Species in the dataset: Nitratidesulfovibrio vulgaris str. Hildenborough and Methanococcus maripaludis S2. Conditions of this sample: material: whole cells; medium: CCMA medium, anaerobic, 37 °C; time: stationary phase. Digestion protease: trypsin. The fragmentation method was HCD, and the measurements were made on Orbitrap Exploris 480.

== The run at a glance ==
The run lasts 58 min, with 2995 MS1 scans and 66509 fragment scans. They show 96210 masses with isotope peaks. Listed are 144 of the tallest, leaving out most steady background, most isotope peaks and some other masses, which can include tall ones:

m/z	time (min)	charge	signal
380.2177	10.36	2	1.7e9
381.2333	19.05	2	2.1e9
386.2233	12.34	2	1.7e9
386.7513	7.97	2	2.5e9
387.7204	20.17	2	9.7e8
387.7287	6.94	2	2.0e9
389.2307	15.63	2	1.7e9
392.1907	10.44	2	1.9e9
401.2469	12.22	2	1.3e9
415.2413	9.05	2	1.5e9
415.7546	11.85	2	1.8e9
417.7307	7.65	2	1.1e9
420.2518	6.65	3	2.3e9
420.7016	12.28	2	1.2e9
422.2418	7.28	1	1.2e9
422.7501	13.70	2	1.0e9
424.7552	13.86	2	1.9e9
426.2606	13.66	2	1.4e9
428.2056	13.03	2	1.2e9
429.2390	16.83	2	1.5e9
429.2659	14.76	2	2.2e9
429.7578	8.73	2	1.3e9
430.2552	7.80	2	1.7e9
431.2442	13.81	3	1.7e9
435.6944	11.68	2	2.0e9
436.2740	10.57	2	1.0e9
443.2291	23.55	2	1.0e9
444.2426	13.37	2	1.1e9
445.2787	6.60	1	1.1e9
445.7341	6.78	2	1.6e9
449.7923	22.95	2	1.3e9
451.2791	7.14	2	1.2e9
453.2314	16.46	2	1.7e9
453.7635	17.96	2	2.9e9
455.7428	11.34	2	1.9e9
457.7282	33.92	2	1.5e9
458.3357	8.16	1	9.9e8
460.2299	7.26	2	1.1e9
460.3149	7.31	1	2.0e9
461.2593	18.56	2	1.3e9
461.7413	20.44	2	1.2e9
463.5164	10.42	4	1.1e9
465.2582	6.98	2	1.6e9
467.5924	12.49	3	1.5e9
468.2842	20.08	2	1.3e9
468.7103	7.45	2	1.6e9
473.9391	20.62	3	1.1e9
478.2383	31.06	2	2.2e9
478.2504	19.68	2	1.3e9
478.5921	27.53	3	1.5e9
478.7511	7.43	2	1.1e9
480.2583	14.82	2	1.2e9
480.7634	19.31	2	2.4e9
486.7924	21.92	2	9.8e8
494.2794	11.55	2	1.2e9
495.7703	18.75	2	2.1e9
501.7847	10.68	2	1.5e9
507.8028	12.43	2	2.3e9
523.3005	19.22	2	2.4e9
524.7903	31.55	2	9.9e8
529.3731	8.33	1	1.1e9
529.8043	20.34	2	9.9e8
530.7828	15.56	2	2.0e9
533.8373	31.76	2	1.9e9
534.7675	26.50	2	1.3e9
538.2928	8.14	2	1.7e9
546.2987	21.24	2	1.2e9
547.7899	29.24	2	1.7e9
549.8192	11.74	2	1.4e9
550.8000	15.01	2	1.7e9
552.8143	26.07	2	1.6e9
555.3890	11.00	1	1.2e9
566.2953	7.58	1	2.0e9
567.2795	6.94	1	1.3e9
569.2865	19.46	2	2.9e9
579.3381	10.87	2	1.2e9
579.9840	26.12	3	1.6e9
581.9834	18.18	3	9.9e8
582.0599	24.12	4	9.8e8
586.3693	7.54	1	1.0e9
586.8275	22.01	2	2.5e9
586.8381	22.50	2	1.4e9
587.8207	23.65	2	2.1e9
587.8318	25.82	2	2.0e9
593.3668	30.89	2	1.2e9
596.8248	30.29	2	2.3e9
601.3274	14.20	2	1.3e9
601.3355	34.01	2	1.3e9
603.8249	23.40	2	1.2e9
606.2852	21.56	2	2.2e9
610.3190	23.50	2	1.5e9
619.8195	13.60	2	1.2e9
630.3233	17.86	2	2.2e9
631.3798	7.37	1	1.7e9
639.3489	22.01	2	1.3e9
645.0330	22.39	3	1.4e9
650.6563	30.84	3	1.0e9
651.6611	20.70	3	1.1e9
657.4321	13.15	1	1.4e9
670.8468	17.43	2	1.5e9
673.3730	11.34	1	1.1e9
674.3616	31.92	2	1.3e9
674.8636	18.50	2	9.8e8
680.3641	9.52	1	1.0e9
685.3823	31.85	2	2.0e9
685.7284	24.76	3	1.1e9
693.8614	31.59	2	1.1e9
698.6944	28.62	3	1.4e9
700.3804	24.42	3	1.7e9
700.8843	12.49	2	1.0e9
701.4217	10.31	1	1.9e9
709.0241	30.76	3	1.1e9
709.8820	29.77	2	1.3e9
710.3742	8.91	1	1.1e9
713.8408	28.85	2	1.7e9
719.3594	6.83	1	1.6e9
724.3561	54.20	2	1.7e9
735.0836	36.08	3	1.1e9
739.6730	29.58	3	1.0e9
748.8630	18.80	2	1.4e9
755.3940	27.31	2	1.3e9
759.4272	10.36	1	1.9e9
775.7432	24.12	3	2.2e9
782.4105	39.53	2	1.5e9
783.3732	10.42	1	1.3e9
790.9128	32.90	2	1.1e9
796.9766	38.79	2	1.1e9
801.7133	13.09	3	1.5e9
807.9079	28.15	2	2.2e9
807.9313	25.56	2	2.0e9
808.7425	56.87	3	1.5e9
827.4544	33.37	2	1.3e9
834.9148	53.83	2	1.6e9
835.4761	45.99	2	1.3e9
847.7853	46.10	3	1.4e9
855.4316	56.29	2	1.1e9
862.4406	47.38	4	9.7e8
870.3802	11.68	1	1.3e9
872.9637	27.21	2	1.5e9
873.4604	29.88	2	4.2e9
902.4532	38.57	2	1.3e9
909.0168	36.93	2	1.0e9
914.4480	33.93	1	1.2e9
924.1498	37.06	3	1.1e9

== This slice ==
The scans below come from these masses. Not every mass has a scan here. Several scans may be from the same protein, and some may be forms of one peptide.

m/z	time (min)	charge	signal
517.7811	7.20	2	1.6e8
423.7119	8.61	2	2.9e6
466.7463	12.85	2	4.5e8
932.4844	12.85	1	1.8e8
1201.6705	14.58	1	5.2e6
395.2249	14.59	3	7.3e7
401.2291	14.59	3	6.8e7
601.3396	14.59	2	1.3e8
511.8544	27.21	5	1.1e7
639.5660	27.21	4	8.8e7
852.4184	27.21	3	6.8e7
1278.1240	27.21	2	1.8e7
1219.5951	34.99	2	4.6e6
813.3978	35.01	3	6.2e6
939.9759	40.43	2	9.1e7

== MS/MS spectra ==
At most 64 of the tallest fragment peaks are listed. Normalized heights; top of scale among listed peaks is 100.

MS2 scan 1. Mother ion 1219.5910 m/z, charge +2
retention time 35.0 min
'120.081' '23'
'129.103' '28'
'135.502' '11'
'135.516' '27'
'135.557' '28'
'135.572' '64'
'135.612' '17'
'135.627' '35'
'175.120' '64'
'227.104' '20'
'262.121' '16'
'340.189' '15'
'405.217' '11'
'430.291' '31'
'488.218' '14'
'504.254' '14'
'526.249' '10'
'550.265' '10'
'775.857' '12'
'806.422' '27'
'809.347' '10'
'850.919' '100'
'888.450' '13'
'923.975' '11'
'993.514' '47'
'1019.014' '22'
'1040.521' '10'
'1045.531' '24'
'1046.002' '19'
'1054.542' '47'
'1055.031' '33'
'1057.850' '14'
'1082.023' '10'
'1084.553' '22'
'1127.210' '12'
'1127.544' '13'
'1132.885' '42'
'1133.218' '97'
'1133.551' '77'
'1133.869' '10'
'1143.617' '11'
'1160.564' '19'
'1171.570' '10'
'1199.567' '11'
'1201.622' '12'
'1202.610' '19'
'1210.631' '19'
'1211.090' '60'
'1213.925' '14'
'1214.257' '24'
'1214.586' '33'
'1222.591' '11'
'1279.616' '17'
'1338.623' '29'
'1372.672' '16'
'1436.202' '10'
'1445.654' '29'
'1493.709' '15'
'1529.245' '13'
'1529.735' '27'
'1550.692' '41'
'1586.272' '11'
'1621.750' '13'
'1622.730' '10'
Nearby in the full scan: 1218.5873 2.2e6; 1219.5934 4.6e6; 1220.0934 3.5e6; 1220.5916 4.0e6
Best hit: VRYIQFADSMYFAPAQPYDR
Assignment confidence: 60%
Also possible: another sequence or form, 40%
Peak annotations:
* 175.120 = y(1)
* 1211.090 = prec-NH3++
* 993.514 = b(8)
* 1445.654 = y(12)
* 120.081 = immonium F
* 550.265 = y(4)

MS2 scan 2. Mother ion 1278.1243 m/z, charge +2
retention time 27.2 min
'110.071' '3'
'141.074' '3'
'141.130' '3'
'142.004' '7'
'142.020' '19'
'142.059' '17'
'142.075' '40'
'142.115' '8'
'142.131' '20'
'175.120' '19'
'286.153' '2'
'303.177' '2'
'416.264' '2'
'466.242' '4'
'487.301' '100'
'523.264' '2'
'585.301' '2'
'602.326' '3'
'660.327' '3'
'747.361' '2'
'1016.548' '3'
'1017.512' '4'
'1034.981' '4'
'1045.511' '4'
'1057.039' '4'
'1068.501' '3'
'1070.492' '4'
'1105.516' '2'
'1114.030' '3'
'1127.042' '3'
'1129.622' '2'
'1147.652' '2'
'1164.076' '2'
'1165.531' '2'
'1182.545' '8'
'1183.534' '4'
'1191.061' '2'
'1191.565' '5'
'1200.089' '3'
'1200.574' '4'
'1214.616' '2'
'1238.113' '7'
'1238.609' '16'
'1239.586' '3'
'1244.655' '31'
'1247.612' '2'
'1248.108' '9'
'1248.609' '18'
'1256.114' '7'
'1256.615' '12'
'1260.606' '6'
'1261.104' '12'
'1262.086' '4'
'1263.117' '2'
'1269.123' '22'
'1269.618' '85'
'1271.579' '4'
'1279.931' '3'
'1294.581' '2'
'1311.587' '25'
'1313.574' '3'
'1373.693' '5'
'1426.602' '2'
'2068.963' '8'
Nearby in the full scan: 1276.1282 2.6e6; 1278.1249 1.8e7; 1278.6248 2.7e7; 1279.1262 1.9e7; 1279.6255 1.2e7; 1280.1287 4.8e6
Best hit: GATVHGHSLRLDENGMMFDALQR
Assignment confidence: 99%
Peak annotations:
* 487.301 = y(4)
* 1269.618 = prec-NH3++
* 1244.655 = b(12)
* 1311.587 = y(11)
* 1269.123 = prec-H2O++
* 175.120 = y(1)
* 1182.545 = y(10)
* 2068.963 = b(19)
* 1373.693 = b(13)
* 1191.565 = b(22)++ isotope
* 466.242 = b(5)
* 1070.492 = b(20)++
* 1045.511 = y(18)++
* 1034.981 = b(19)++
* 1068.501 = y(9)
* 1127.042 = b(21)++
* 660.327 = b(7)
* 1016.548 = b(10)
* 1114.030 = y(19)++
* 602.326 = y(5)
* 110.071 = immonium H
* 585.301 = y(5)-NH3
* 1191.061 = b(22)++
* 303.177 = y(2)
* 523.264 = b(6)
* 416.264 = y(3)
* 1105.516 = y(19)-NH3++
* 286.153 = y(2)-NH3
* 1294.581 = y(11)-NH3
* 1426.602 = y(12)
* 747.361 = b(8)
* 1129.622 = b(11)
* 1165.531 = y(10)-NH3

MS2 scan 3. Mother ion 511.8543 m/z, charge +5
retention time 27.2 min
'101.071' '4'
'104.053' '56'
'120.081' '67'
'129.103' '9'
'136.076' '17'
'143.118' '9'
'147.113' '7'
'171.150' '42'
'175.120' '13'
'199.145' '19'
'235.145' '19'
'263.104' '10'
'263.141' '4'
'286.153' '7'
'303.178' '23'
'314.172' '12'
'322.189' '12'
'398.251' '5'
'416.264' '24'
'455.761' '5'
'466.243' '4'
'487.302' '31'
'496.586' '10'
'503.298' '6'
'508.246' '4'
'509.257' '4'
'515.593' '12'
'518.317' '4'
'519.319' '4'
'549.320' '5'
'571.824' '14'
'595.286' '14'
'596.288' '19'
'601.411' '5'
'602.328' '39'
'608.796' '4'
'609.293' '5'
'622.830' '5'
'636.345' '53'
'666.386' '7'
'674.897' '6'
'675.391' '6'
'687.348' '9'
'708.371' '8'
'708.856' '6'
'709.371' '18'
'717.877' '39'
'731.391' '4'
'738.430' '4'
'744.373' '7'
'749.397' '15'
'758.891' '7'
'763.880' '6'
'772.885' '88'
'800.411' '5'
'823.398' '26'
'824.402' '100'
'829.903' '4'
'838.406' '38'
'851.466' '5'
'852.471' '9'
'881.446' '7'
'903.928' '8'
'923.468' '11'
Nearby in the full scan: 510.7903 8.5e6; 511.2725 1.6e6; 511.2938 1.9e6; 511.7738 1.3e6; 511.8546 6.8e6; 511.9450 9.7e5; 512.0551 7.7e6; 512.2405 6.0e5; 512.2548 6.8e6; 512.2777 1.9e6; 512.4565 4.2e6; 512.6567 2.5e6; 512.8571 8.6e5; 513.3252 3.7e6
The same neutral mass as scan 2, in a different charge state and at about the same time. The peaks in common include scan 2's b(5), y(1), y(2), y(3), y(4) and y(5).
Best hit: GATVHGHSLRLDENGMMFDALQR
Assignment confidence: 99%
Peak annotations:
* 772.885 = b(15)++
* 120.081 = immonium F
* 104.053 = immonium M
* 602.328 = y(5)
* 838.406 = b(16)++
* 487.302 = y(4)
* 416.264 = y(3)
* 303.178 = y(2)
* 749.397 = y(6)
* 175.120 = y(1)
* 515.593 = b(15)+++
* 496.586 = b(14)+++
* 263.104 = internal FD
* 687.348 = b(13)++
* 903.928 = b(17)++
* 286.153 = y(2)-NH3
* 744.373 = b(14)++
* 763.880 = b(15)-H2O++
* 622.830 = b(12)++
* 398.251 = y(3)-H2O
* 101.071 = a(2)
* 466.243 = b(5)
* 508.246 = prec-H2O^5
* 731.391 = y(6)-H2O
Probably mixed in: VVDLSADFR, 2+, precursor 511.27. Ions: b(2) 199.145, b(3) 314.172, y(2) 322.189, y(5) 595.286, y(6) 708.371, y(7) 823.398

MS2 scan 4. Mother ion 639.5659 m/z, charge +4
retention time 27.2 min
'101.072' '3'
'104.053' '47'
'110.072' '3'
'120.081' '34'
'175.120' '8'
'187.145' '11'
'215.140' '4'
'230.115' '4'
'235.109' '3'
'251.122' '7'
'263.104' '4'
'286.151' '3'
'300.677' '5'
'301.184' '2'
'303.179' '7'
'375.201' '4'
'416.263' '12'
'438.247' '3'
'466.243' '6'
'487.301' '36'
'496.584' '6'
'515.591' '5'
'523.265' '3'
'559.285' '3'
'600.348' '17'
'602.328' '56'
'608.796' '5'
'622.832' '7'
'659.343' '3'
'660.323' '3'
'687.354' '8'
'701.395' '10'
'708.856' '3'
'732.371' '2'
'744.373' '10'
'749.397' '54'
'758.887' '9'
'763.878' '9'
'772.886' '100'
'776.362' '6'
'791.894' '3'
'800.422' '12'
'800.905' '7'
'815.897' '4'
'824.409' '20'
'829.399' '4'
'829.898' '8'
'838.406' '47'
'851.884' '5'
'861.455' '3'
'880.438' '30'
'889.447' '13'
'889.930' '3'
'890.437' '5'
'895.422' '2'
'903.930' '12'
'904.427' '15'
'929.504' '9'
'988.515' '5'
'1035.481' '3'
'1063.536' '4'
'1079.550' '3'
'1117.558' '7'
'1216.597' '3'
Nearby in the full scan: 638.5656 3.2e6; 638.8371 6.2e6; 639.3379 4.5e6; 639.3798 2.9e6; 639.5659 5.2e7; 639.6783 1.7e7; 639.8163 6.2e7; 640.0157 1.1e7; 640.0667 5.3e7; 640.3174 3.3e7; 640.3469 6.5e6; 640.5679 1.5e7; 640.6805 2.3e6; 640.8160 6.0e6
Same neutral mass as scan 2, at another charge and at about the same time. The peaks in common include scan 2's b(5), b(6), b(7), y(1), y(2), y(3), y(4) and y(5).
Best hit: GATVHGHSLRLDENGMMFDALQR
Assignment confidence: 99%
Peak annotations:
* 772.886 = b(15)++
* 602.328 = y(5)
* 749.397 = y(6)
* 838.406 = b(16)++
* 104.053 = immonium M
* 487.301 = y(4)
* 120.081 = immonium F
* 880.438 = y(7)
* 904.427 = b(17)++ isotope
* 903.930 = b(17)++
* 416.263 = y(3)
* 744.373 = b(14)++
* 763.878 = b(15)-H2O++
* 175.120 = y(1)
* 829.898 = b(16)-NH3++
* 687.354 = b(13)++
* 622.832 = b(12)++
* 303.179 = y(2)
* 496.584 = b(14)+++
* 466.243 = b(5)
* 515.591 = b(15)+++
* 375.201 = y(6)++
* 263.104 = internal FD
* 230.115 = b(3)
* 829.399 = b(16)-H2O++
* 523.265 = b(6)
* 235.109 = internal FD-CO
* 101.072 = a(2)
* 660.323 = b(7)
* 438.247 = a(5)
* 286.151 = y(2)-NH3
* 110.072 = immonium H
* 732.371 = y(6)-NH3
Probably mixed in: FVREDELVEVTPQSIR, 3+, precursor 639.68. Ions: y(5) 600.348, y(6) 701.395, b(6) 776.362, b(7) 889.447, y(8) 929.504, b(8) 988.515, b(9) 1117.558

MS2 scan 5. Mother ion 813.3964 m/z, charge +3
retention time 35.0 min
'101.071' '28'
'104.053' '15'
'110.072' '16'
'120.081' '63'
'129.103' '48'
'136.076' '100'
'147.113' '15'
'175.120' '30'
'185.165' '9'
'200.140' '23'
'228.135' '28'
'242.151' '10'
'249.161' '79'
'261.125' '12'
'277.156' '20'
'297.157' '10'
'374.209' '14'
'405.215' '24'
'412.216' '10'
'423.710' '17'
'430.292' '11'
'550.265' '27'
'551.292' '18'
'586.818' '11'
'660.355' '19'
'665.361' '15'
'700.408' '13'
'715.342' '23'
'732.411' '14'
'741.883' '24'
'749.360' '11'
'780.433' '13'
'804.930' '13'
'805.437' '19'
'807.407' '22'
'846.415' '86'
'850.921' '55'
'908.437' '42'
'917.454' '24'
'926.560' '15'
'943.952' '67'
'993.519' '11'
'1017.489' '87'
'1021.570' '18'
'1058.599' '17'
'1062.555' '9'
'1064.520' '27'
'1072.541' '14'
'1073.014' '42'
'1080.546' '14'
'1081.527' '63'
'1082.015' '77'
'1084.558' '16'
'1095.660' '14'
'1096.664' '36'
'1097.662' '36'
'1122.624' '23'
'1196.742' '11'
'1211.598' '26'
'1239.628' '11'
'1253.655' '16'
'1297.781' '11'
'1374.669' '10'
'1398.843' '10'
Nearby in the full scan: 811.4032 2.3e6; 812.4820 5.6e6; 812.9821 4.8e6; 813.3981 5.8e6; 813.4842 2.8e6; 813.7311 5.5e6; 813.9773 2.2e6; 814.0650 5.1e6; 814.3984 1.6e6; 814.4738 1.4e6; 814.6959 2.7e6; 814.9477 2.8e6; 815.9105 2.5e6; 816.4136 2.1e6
Best hit: VRYIQFADSMYFAPAQPYDR
Assignment confidence: 90%
Peak annotations:
* 136.076 = immonium Y
* 846.415 = y(7)
* 120.081 = immonium F
* 175.120 = y(1)
* 101.071 = immonium Q
* 550.265 = y(4)
* 1064.520 = y(9)
* 1211.598 = b(10)
* 917.454 = y(8)
* 405.215 = internal YIQ
* 423.710 = y(7)++
* 104.053 = immonium M
* 1080.546 = b(9)
* 993.519 = b(8)
* 749.360 = y(6)
* 297.157 = internal PAQ
* 1374.669 = b(11)
Probably mixed in: YPLMTGALGSTFVAAK, 2+, precursor 813.94. Ions: y(1) 147.113, b(2) 261.125, b(3) 374.209, y(8) 780.433, y(11) 1021.570, y(12) 1122.624, y(13) 1253.655

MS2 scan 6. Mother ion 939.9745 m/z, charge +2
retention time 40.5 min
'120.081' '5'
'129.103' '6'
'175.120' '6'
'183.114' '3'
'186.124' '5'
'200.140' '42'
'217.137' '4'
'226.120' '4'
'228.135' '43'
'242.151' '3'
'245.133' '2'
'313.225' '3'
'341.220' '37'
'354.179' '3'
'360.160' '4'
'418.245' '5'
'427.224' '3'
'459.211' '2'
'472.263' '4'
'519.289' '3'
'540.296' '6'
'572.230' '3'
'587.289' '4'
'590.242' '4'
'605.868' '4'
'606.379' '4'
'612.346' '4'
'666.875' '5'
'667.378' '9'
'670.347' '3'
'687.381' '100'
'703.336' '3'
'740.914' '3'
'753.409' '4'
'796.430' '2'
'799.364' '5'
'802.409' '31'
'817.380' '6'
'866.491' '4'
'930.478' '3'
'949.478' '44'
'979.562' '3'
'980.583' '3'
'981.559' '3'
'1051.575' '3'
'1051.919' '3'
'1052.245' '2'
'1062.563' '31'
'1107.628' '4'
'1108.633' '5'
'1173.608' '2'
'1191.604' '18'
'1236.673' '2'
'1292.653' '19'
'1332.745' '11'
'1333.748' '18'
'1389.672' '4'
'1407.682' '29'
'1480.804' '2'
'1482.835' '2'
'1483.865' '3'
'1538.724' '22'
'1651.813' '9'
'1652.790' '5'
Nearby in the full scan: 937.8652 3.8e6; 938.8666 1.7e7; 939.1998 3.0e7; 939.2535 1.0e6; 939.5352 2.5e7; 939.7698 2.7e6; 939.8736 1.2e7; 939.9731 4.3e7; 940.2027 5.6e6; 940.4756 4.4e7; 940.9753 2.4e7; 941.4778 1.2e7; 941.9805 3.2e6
Best hit: NILMDTELFDPATSGVR
Assignment confidence: 50%
Also possible: NLLMDTELFDPATSGVR, 50%
Leucine and isoleucine cannot be told apart here.
Peak annotations (top candidate):
* 687.381 = y(7)
* 949.478 = y(9)
* 228.135 = b(2)
* 200.140 = a(2)
* 341.220 = b(3)
* 1062.563 = y(10)
* 802.409 = y(8)
* 1407.682 = y(13)
* 1538.724 = y(14)
* 1292.653 = y(12)
* 1191.604 = y(11)
* 1651.813 = y(15)
* 817.380 = b(7)
* 175.120 = y(1)
* 418.245 = y(4)
* 120.081 = immonium F
* 799.364 = b(7)-H2O
* 360.160 = internal LMD
* 472.263 = b(4)
* 1389.672 = y(13)-H2O
* 587.289 = b(5)
* 217.137 = internal LM-CO
* 519.289 = y(5)
* 313.225 = a(3)
* 245.133 = internal LM
* 459.211 = internal DTEL
Probably mixed in: GKPLSELAGQLQLFPQQLINVHVER, 3+, precursor 938.87. Ions: b(2) 186.124, y(6) 753.409, y(7) 866.491, y(9) 1107.628, y(11) 1332.745, b(14) 1482.835

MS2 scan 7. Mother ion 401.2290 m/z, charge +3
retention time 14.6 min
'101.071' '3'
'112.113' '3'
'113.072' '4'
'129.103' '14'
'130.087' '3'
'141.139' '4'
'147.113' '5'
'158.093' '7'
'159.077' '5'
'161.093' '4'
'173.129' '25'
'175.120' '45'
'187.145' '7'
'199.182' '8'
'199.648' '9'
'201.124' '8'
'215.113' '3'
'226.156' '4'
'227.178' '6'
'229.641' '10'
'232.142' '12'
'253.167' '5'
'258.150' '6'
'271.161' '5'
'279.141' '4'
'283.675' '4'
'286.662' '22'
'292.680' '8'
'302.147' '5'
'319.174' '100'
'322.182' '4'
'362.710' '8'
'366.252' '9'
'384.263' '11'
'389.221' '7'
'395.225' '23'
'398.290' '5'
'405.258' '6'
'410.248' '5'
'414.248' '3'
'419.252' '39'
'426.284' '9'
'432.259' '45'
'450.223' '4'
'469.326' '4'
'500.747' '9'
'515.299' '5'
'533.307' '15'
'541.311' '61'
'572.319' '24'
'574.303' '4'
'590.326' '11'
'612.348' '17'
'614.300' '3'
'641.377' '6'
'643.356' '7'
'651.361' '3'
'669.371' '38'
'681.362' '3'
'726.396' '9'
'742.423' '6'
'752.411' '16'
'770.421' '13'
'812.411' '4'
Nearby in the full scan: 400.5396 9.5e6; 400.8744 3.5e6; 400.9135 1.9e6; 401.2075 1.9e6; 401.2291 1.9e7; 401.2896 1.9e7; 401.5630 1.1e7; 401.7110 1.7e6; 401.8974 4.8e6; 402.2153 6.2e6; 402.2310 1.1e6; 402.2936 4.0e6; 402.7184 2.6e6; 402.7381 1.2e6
Best hit: LRGVDAGTLSGR
Assignment confidence: 99%
Peak annotations:
* 319.174 = y(3)
* 541.311 = b(5)
* 432.259 = y(4)
* 175.120 = y(1)
* 669.371 = b(7)
* 173.129 = internal LS-CO
* 572.319 = y(6)-H2O
* 395.225 = prec-H2O+++
* 286.662 = y(6)-H2O++
* 612.348 = b(6)
* 752.411 = b(8)-H2O
* 533.307 = y(5)
* 770.421 = b(8)
* 232.142 = y(2)
* 590.326 = y(6)
* 426.284 = b(4)
* 201.124 = internal LS
* 643.356 = y(7)-H2O
* 158.093 = y(1)-NH3
* 641.377 = a(7)
* 742.423 = a(8)
* 258.150 = y(5)-H2O++
* 159.077 = internal GT
* 515.299 = y(5)-H2O
* 271.161 = b(5)++
* 302.147 = y(3)-NH3
* 253.167 = b(2)-NH3
* 398.290 = a(4)
* 322.182 = y(7)-H2O++
* 215.113 = y(2)-NH3
* 651.361 = b(7)-H2O
* 414.248 = y(4)-H2O

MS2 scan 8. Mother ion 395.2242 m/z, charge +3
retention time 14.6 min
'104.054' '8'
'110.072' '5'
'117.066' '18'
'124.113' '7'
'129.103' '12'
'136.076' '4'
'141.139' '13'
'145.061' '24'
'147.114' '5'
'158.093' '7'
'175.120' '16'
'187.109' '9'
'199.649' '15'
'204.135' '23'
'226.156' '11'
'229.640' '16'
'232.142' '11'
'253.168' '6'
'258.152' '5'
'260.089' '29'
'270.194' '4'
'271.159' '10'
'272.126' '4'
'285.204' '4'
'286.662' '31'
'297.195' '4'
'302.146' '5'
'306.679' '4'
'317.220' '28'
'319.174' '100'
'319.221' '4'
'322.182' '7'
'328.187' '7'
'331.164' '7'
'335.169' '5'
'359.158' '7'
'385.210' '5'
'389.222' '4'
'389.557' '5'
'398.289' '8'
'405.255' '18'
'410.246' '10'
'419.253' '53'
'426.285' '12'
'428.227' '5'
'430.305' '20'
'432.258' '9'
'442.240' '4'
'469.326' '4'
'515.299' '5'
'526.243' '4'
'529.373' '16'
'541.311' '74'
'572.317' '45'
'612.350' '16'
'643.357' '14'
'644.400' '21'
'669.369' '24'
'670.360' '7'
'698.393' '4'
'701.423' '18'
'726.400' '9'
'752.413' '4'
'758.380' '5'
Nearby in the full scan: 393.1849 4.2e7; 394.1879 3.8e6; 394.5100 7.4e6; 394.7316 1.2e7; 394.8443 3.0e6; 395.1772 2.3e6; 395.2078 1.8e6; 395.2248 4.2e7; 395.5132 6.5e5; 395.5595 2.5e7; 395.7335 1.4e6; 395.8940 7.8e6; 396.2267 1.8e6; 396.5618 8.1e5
Against scan 7, this peptide measures about 18.01 Da lighter. Shared peaks include scan 7's b(5), b(5)++, b(6), b(7), y(1), y(2), y(3) and y(4). Moved by the same mass: scan 7's b(8) to 752.413, y(5) to 515.299, y(6) to 572.317.
Best hit: LRGVDAGT(-18.01)LSGR
Assignment confidence: 90%
Peak annotations:
* 319.174 = y(3)
* 541.311 = b(5)
* 572.317 = y(6)
* 286.662 = y(6)++
* 145.061 = internal SG
* 669.369 = b(7)
* 117.066 = internal SG-CO
* 612.350 = b(6)
* 175.120 = y(1)
* 643.357 = y(7)
* 426.285 = b(4)
* 232.142 = y(2)
* 271.159 = b(5)++
* 432.258 = y(4)
* 398.289 = a(4)
* 158.093 = y(1)-NH3
* 322.182 = y(7)++
* 253.168 = b(2)-NH3
* 515.299 = y(5)
* 758.380 = y(8)
* 428.227 = internal RGVD
* 258.152 = y(5)++
* 302.146 = y(3)-NH3
* 389.557 = prec-H2O+++ isotope
* 272.126 = internal GVD
* 389.222 = prec-H2O+++
* 752.413 = b(8)
* 270.194 = b(2)
* 306.679 = b(6)++

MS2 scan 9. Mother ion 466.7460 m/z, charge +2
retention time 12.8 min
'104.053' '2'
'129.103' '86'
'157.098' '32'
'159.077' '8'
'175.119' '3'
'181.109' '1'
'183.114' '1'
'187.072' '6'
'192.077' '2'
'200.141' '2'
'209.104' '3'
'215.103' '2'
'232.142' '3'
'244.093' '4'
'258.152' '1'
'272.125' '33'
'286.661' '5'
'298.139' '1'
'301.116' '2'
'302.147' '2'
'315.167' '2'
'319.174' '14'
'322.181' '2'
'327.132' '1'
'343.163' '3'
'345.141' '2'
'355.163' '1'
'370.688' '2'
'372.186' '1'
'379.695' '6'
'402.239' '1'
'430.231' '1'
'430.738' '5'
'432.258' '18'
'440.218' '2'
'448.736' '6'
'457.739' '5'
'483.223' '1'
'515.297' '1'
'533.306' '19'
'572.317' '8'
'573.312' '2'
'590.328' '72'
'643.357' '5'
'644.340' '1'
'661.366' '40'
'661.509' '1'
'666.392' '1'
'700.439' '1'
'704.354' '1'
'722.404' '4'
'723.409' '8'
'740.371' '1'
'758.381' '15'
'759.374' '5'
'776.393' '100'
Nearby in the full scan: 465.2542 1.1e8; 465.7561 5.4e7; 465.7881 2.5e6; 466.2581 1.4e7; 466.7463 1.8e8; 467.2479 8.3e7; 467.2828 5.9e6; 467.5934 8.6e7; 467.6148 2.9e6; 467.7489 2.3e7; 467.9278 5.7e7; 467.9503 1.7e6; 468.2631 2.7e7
Relative to scan 7, this peptide measures about 269.19 Da lighter. Recurring here: that scan's y(1), y(2), y(3), y(4), y(5) and y(6). Moved by the same mass: that scan's b(4) to 157.098 (b(2) here), b(5) to 272.125 (b(3) here), b(6) to 343.163 (b(4) here).
Best hit: GVDAGTLSGR
Assignment confidence: 99%
Peak annotations:
* 776.393 = y(8)
* 129.103 = a(2)
* 590.328 = y(6)
* 661.366 = y(7)
* 272.125 = b(3)
* 157.098 = b(2)
* 533.306 = y(5)
* 432.258 = y(4)
* 319.174 = y(3)
* 572.317 = y(6)-H2O
* 159.077 = internal GT
* 187.072 = internal DA
* 379.695 = y(8)-H2O++
* 643.357 = y(7)-H2O
* 286.661 = y(6)-H2O++
* 457.739 = prec-H2O++
* 244.093 = internal DAG
* 232.142 = y(2)
* 175.119 = y(1)
* 343.163 = b(4)
* 345.141 = internal DAGT
* 315.167 = a(4)
* 302.147 = y(3)-NH3
* 322.181 = y(7)-H2O++
* 215.103 = internal VD
* 483.223 = b(6)-H2O
* 258.152 = y(5)-H2O++
* 644.340 = y(7)-NH3
* 515.297 = y(5)-H2O

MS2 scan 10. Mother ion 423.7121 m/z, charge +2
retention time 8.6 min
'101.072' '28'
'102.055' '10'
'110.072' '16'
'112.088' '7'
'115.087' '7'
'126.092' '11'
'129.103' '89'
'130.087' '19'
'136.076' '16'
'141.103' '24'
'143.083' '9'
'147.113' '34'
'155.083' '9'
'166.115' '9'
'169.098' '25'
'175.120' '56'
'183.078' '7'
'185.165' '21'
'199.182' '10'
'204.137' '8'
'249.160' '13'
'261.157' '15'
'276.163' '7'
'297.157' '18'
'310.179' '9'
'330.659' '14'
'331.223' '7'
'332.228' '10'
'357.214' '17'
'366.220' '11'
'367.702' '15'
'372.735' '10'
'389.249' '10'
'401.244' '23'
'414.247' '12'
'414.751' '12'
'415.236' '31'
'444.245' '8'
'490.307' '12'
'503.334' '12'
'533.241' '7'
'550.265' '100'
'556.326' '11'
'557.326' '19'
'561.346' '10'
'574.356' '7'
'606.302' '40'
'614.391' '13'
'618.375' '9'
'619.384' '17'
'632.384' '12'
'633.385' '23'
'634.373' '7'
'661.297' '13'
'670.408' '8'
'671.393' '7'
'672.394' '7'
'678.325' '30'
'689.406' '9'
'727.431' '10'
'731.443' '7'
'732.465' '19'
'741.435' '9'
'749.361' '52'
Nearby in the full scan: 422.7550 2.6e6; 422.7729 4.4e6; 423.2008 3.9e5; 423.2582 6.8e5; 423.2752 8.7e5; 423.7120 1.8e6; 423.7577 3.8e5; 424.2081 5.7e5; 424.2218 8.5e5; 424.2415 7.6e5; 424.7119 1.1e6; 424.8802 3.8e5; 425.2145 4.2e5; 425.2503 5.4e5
Compared with scan 5, this peptide measures about 1591.76 Da lighter. Recurring here: that scan's y(1), y(4) and y(6).
Best hit: PAQPYDR
Assignment confidence: 90%
Peak annotations:
* 550.265 = y(4)
* 175.120 = y(1)
* 749.361 = y(6)
* 678.325 = y(5)
* 101.072 = immonium Q
* 169.098 = b(2)
* 141.103 = a(2)
* 297.157 = b(3)
* 136.076 = immonium Y
* 330.659 = y(5)-H2O++
* 661.297 = y(5)-NH3
* 112.088 = immonium R-NH3
* 533.241 = y(4)-NH3

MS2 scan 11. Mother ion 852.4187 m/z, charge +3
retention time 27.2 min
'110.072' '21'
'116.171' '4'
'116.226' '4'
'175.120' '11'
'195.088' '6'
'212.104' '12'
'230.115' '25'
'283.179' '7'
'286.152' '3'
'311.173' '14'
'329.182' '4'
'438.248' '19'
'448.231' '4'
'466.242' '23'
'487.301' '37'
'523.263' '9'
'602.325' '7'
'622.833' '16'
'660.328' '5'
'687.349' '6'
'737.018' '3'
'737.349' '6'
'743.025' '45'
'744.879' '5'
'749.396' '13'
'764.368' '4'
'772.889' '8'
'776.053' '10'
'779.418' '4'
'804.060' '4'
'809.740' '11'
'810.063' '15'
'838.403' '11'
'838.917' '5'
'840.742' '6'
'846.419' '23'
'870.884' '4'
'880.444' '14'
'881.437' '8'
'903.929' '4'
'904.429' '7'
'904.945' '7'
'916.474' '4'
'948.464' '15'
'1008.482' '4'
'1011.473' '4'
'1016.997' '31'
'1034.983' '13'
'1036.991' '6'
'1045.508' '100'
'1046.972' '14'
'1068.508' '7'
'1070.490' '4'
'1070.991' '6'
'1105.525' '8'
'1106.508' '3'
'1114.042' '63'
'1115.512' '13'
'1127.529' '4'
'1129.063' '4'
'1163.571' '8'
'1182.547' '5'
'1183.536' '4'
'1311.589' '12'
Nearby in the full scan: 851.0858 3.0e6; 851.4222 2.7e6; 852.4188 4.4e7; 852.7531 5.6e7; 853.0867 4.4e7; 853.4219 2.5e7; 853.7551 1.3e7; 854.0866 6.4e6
The same neutral mass as scan 2, in a different charge state and at about the same time. Shared peaks include that scan's y(1), y(4), y(5), y(9), y(10), y(11), y(18)++ and y(19)++.
Best hit: GATVHGHSLRLDENGMMFDALQR
Assignment confidence: 99%
Peak annotations:
* 1045.508 = y(18)++
* 1114.042 = y(19)++
* 487.301 = y(4)
* 1016.997 = y(17)++
* 230.115 = b(3)
* 846.419 = prec-H2O+++
* 466.242 = b(5)
* 110.072 = immonium H
* 438.248 = a(5)
* 622.833 = b(12)++
* 948.464 = y(16)++
* 311.173 = b(4)-H2O
* 880.444 = y(7)
* 1034.983 = b(19)++
* 749.396 = y(6)
* 212.104 = b(3)-H2O
* 1311.589 = y(11)
* 175.120 = y(1)
* 838.403 = b(16)++
* 776.053 = y(20)+++
* 523.263 = b(6)
* 1105.525 = y(19)-NH3++
* 1163.571 = y(20)++
* 772.889 = b(15)++
* 904.429 = b(17)++ isotope
* 1068.508 = y(9)
* 904.945 = y(15)++
* 602.325 = y(5)
* 1070.991 = b(20)++ isotope
* 687.349 = b(13)++
* 195.088 = internal HG
* 1036.991 = y(18)-NH3++
* 660.328 = b(7)
* 1182.547 = y(10)
* 329.182 = b(4)
* 1070.490 = b(20)++
* 1011.473 = y(8)
* 448.231 = b(5)-H2O
* 764.368 = b(15)-NH3++
* 903.929 = b(17)++
* 1008.482 = y(17)-NH3++
* 286.152 = y(2)-NH3

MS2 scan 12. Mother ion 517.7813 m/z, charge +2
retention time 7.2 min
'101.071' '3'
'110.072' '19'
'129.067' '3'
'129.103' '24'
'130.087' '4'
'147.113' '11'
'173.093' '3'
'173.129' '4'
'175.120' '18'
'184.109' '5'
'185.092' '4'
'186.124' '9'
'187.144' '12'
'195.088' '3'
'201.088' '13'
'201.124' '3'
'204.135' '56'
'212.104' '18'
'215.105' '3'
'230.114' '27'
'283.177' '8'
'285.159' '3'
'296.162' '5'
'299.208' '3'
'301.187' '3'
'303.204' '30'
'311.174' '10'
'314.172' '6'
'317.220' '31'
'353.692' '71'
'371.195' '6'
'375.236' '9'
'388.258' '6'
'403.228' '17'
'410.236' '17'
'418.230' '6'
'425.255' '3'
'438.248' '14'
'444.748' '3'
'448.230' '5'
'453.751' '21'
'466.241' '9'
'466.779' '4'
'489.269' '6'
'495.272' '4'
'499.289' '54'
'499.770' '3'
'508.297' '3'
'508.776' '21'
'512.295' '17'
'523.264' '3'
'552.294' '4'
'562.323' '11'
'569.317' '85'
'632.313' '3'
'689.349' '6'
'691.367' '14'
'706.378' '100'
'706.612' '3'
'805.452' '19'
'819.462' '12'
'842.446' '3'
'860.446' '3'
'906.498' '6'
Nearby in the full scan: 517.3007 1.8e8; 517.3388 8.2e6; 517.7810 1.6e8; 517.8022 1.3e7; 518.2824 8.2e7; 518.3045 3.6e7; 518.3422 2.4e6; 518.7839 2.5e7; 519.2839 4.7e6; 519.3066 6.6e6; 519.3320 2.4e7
Relative to scan 2, this peptide measures about 1520.69 Da lighter. The peaks in common include scan 2's b(5), b(6) and y(1). Shifted by that mass, divided by the ion's charge: scan 2's y(19)++ to 353.692 (y(6)++ here).
Best hit: GATVHGHSLR
Assignment confidence: 99%
Peak annotations:
* 706.378 = y(6)
* 569.317 = y(5)
* 353.692 = y(6)++
* 230.114 = b(3)
* 453.751 = y(8)++
* 508.776 = prec-H2O++
* 110.072 = immonium H
* 805.452 = y(7)
* 175.120 = y(1)
* 212.104 = b(3)-H2O
* 512.295 = y(4)
* 403.228 = y(7)++
* 438.248 = a(5)
* 311.174 = b(4)-H2O
* 375.236 = y(3)
* 466.241 = b(5)
* 906.498 = y(8)
* 489.269 = y(9)++
* 689.349 = y(6)-NH3
* 448.230 = b(5)-H2O
* 495.272 = y(4)-NH3
* 173.129 = internal TV-CO
* 552.294 = y(5)-NH3
* 101.071 = a(2)
* 523.264 = b(6)
* 173.093 = internal AT
* 285.159 = y(5)++
* 860.446 = b(9)
* 201.124 = internal TV
* 444.748 = y(8)-H2O++
* 195.088 = internal HG
* 129.067 = b(2)

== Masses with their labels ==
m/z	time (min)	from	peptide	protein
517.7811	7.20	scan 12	GATVHGHSLR	mcrG
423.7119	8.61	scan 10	PAQPYDR	mcrG
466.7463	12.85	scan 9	GVDAGTLSGR	mcrG
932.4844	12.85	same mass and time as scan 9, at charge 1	GVDAGTLSGR	mcrG
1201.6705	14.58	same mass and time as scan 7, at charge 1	LRGVDAGTLSGR	mcrG
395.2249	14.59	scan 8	LRGVDAGT(-18.01)LSGR	mcrG
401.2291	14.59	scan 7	LRGVDAGTLSGR	mcrG
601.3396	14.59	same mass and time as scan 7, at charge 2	LRGVDAGTLSGR	mcrG
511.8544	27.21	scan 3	GATVHGHSLRLDENGMMFDALQR	mcrG
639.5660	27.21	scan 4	GATVHGHSLRLDENGMMFDALQR	mcrG
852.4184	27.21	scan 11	GATVHGHSLRLDENGMMFDALQR	mcrG
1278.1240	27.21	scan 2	GATVHGHSLRLDENGMMFDALQR	mcrG
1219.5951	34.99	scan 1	VRYIQFADSMYFAPAQPYDR (uncertain)	mcrG, if the peptide is right
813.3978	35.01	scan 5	VRYIQFADSMYFAPAQPYDR	mcrG
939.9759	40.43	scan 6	NILMDTELFDPATSGVR (I or L uncertain)	mcrG

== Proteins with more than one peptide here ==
- Scans 2, 3, 4, 5, 6, 7, 8, 9, 10, 11 and 12: 7 peptides of Methyl-coenzyme M reductase subunit gamma (mcrG, Q6LWZ6, Methanococcus maripaludis). These scans cover residues 85-104, 112-123 and 139-178 of its 260 residues. Scan 1 may belong here too.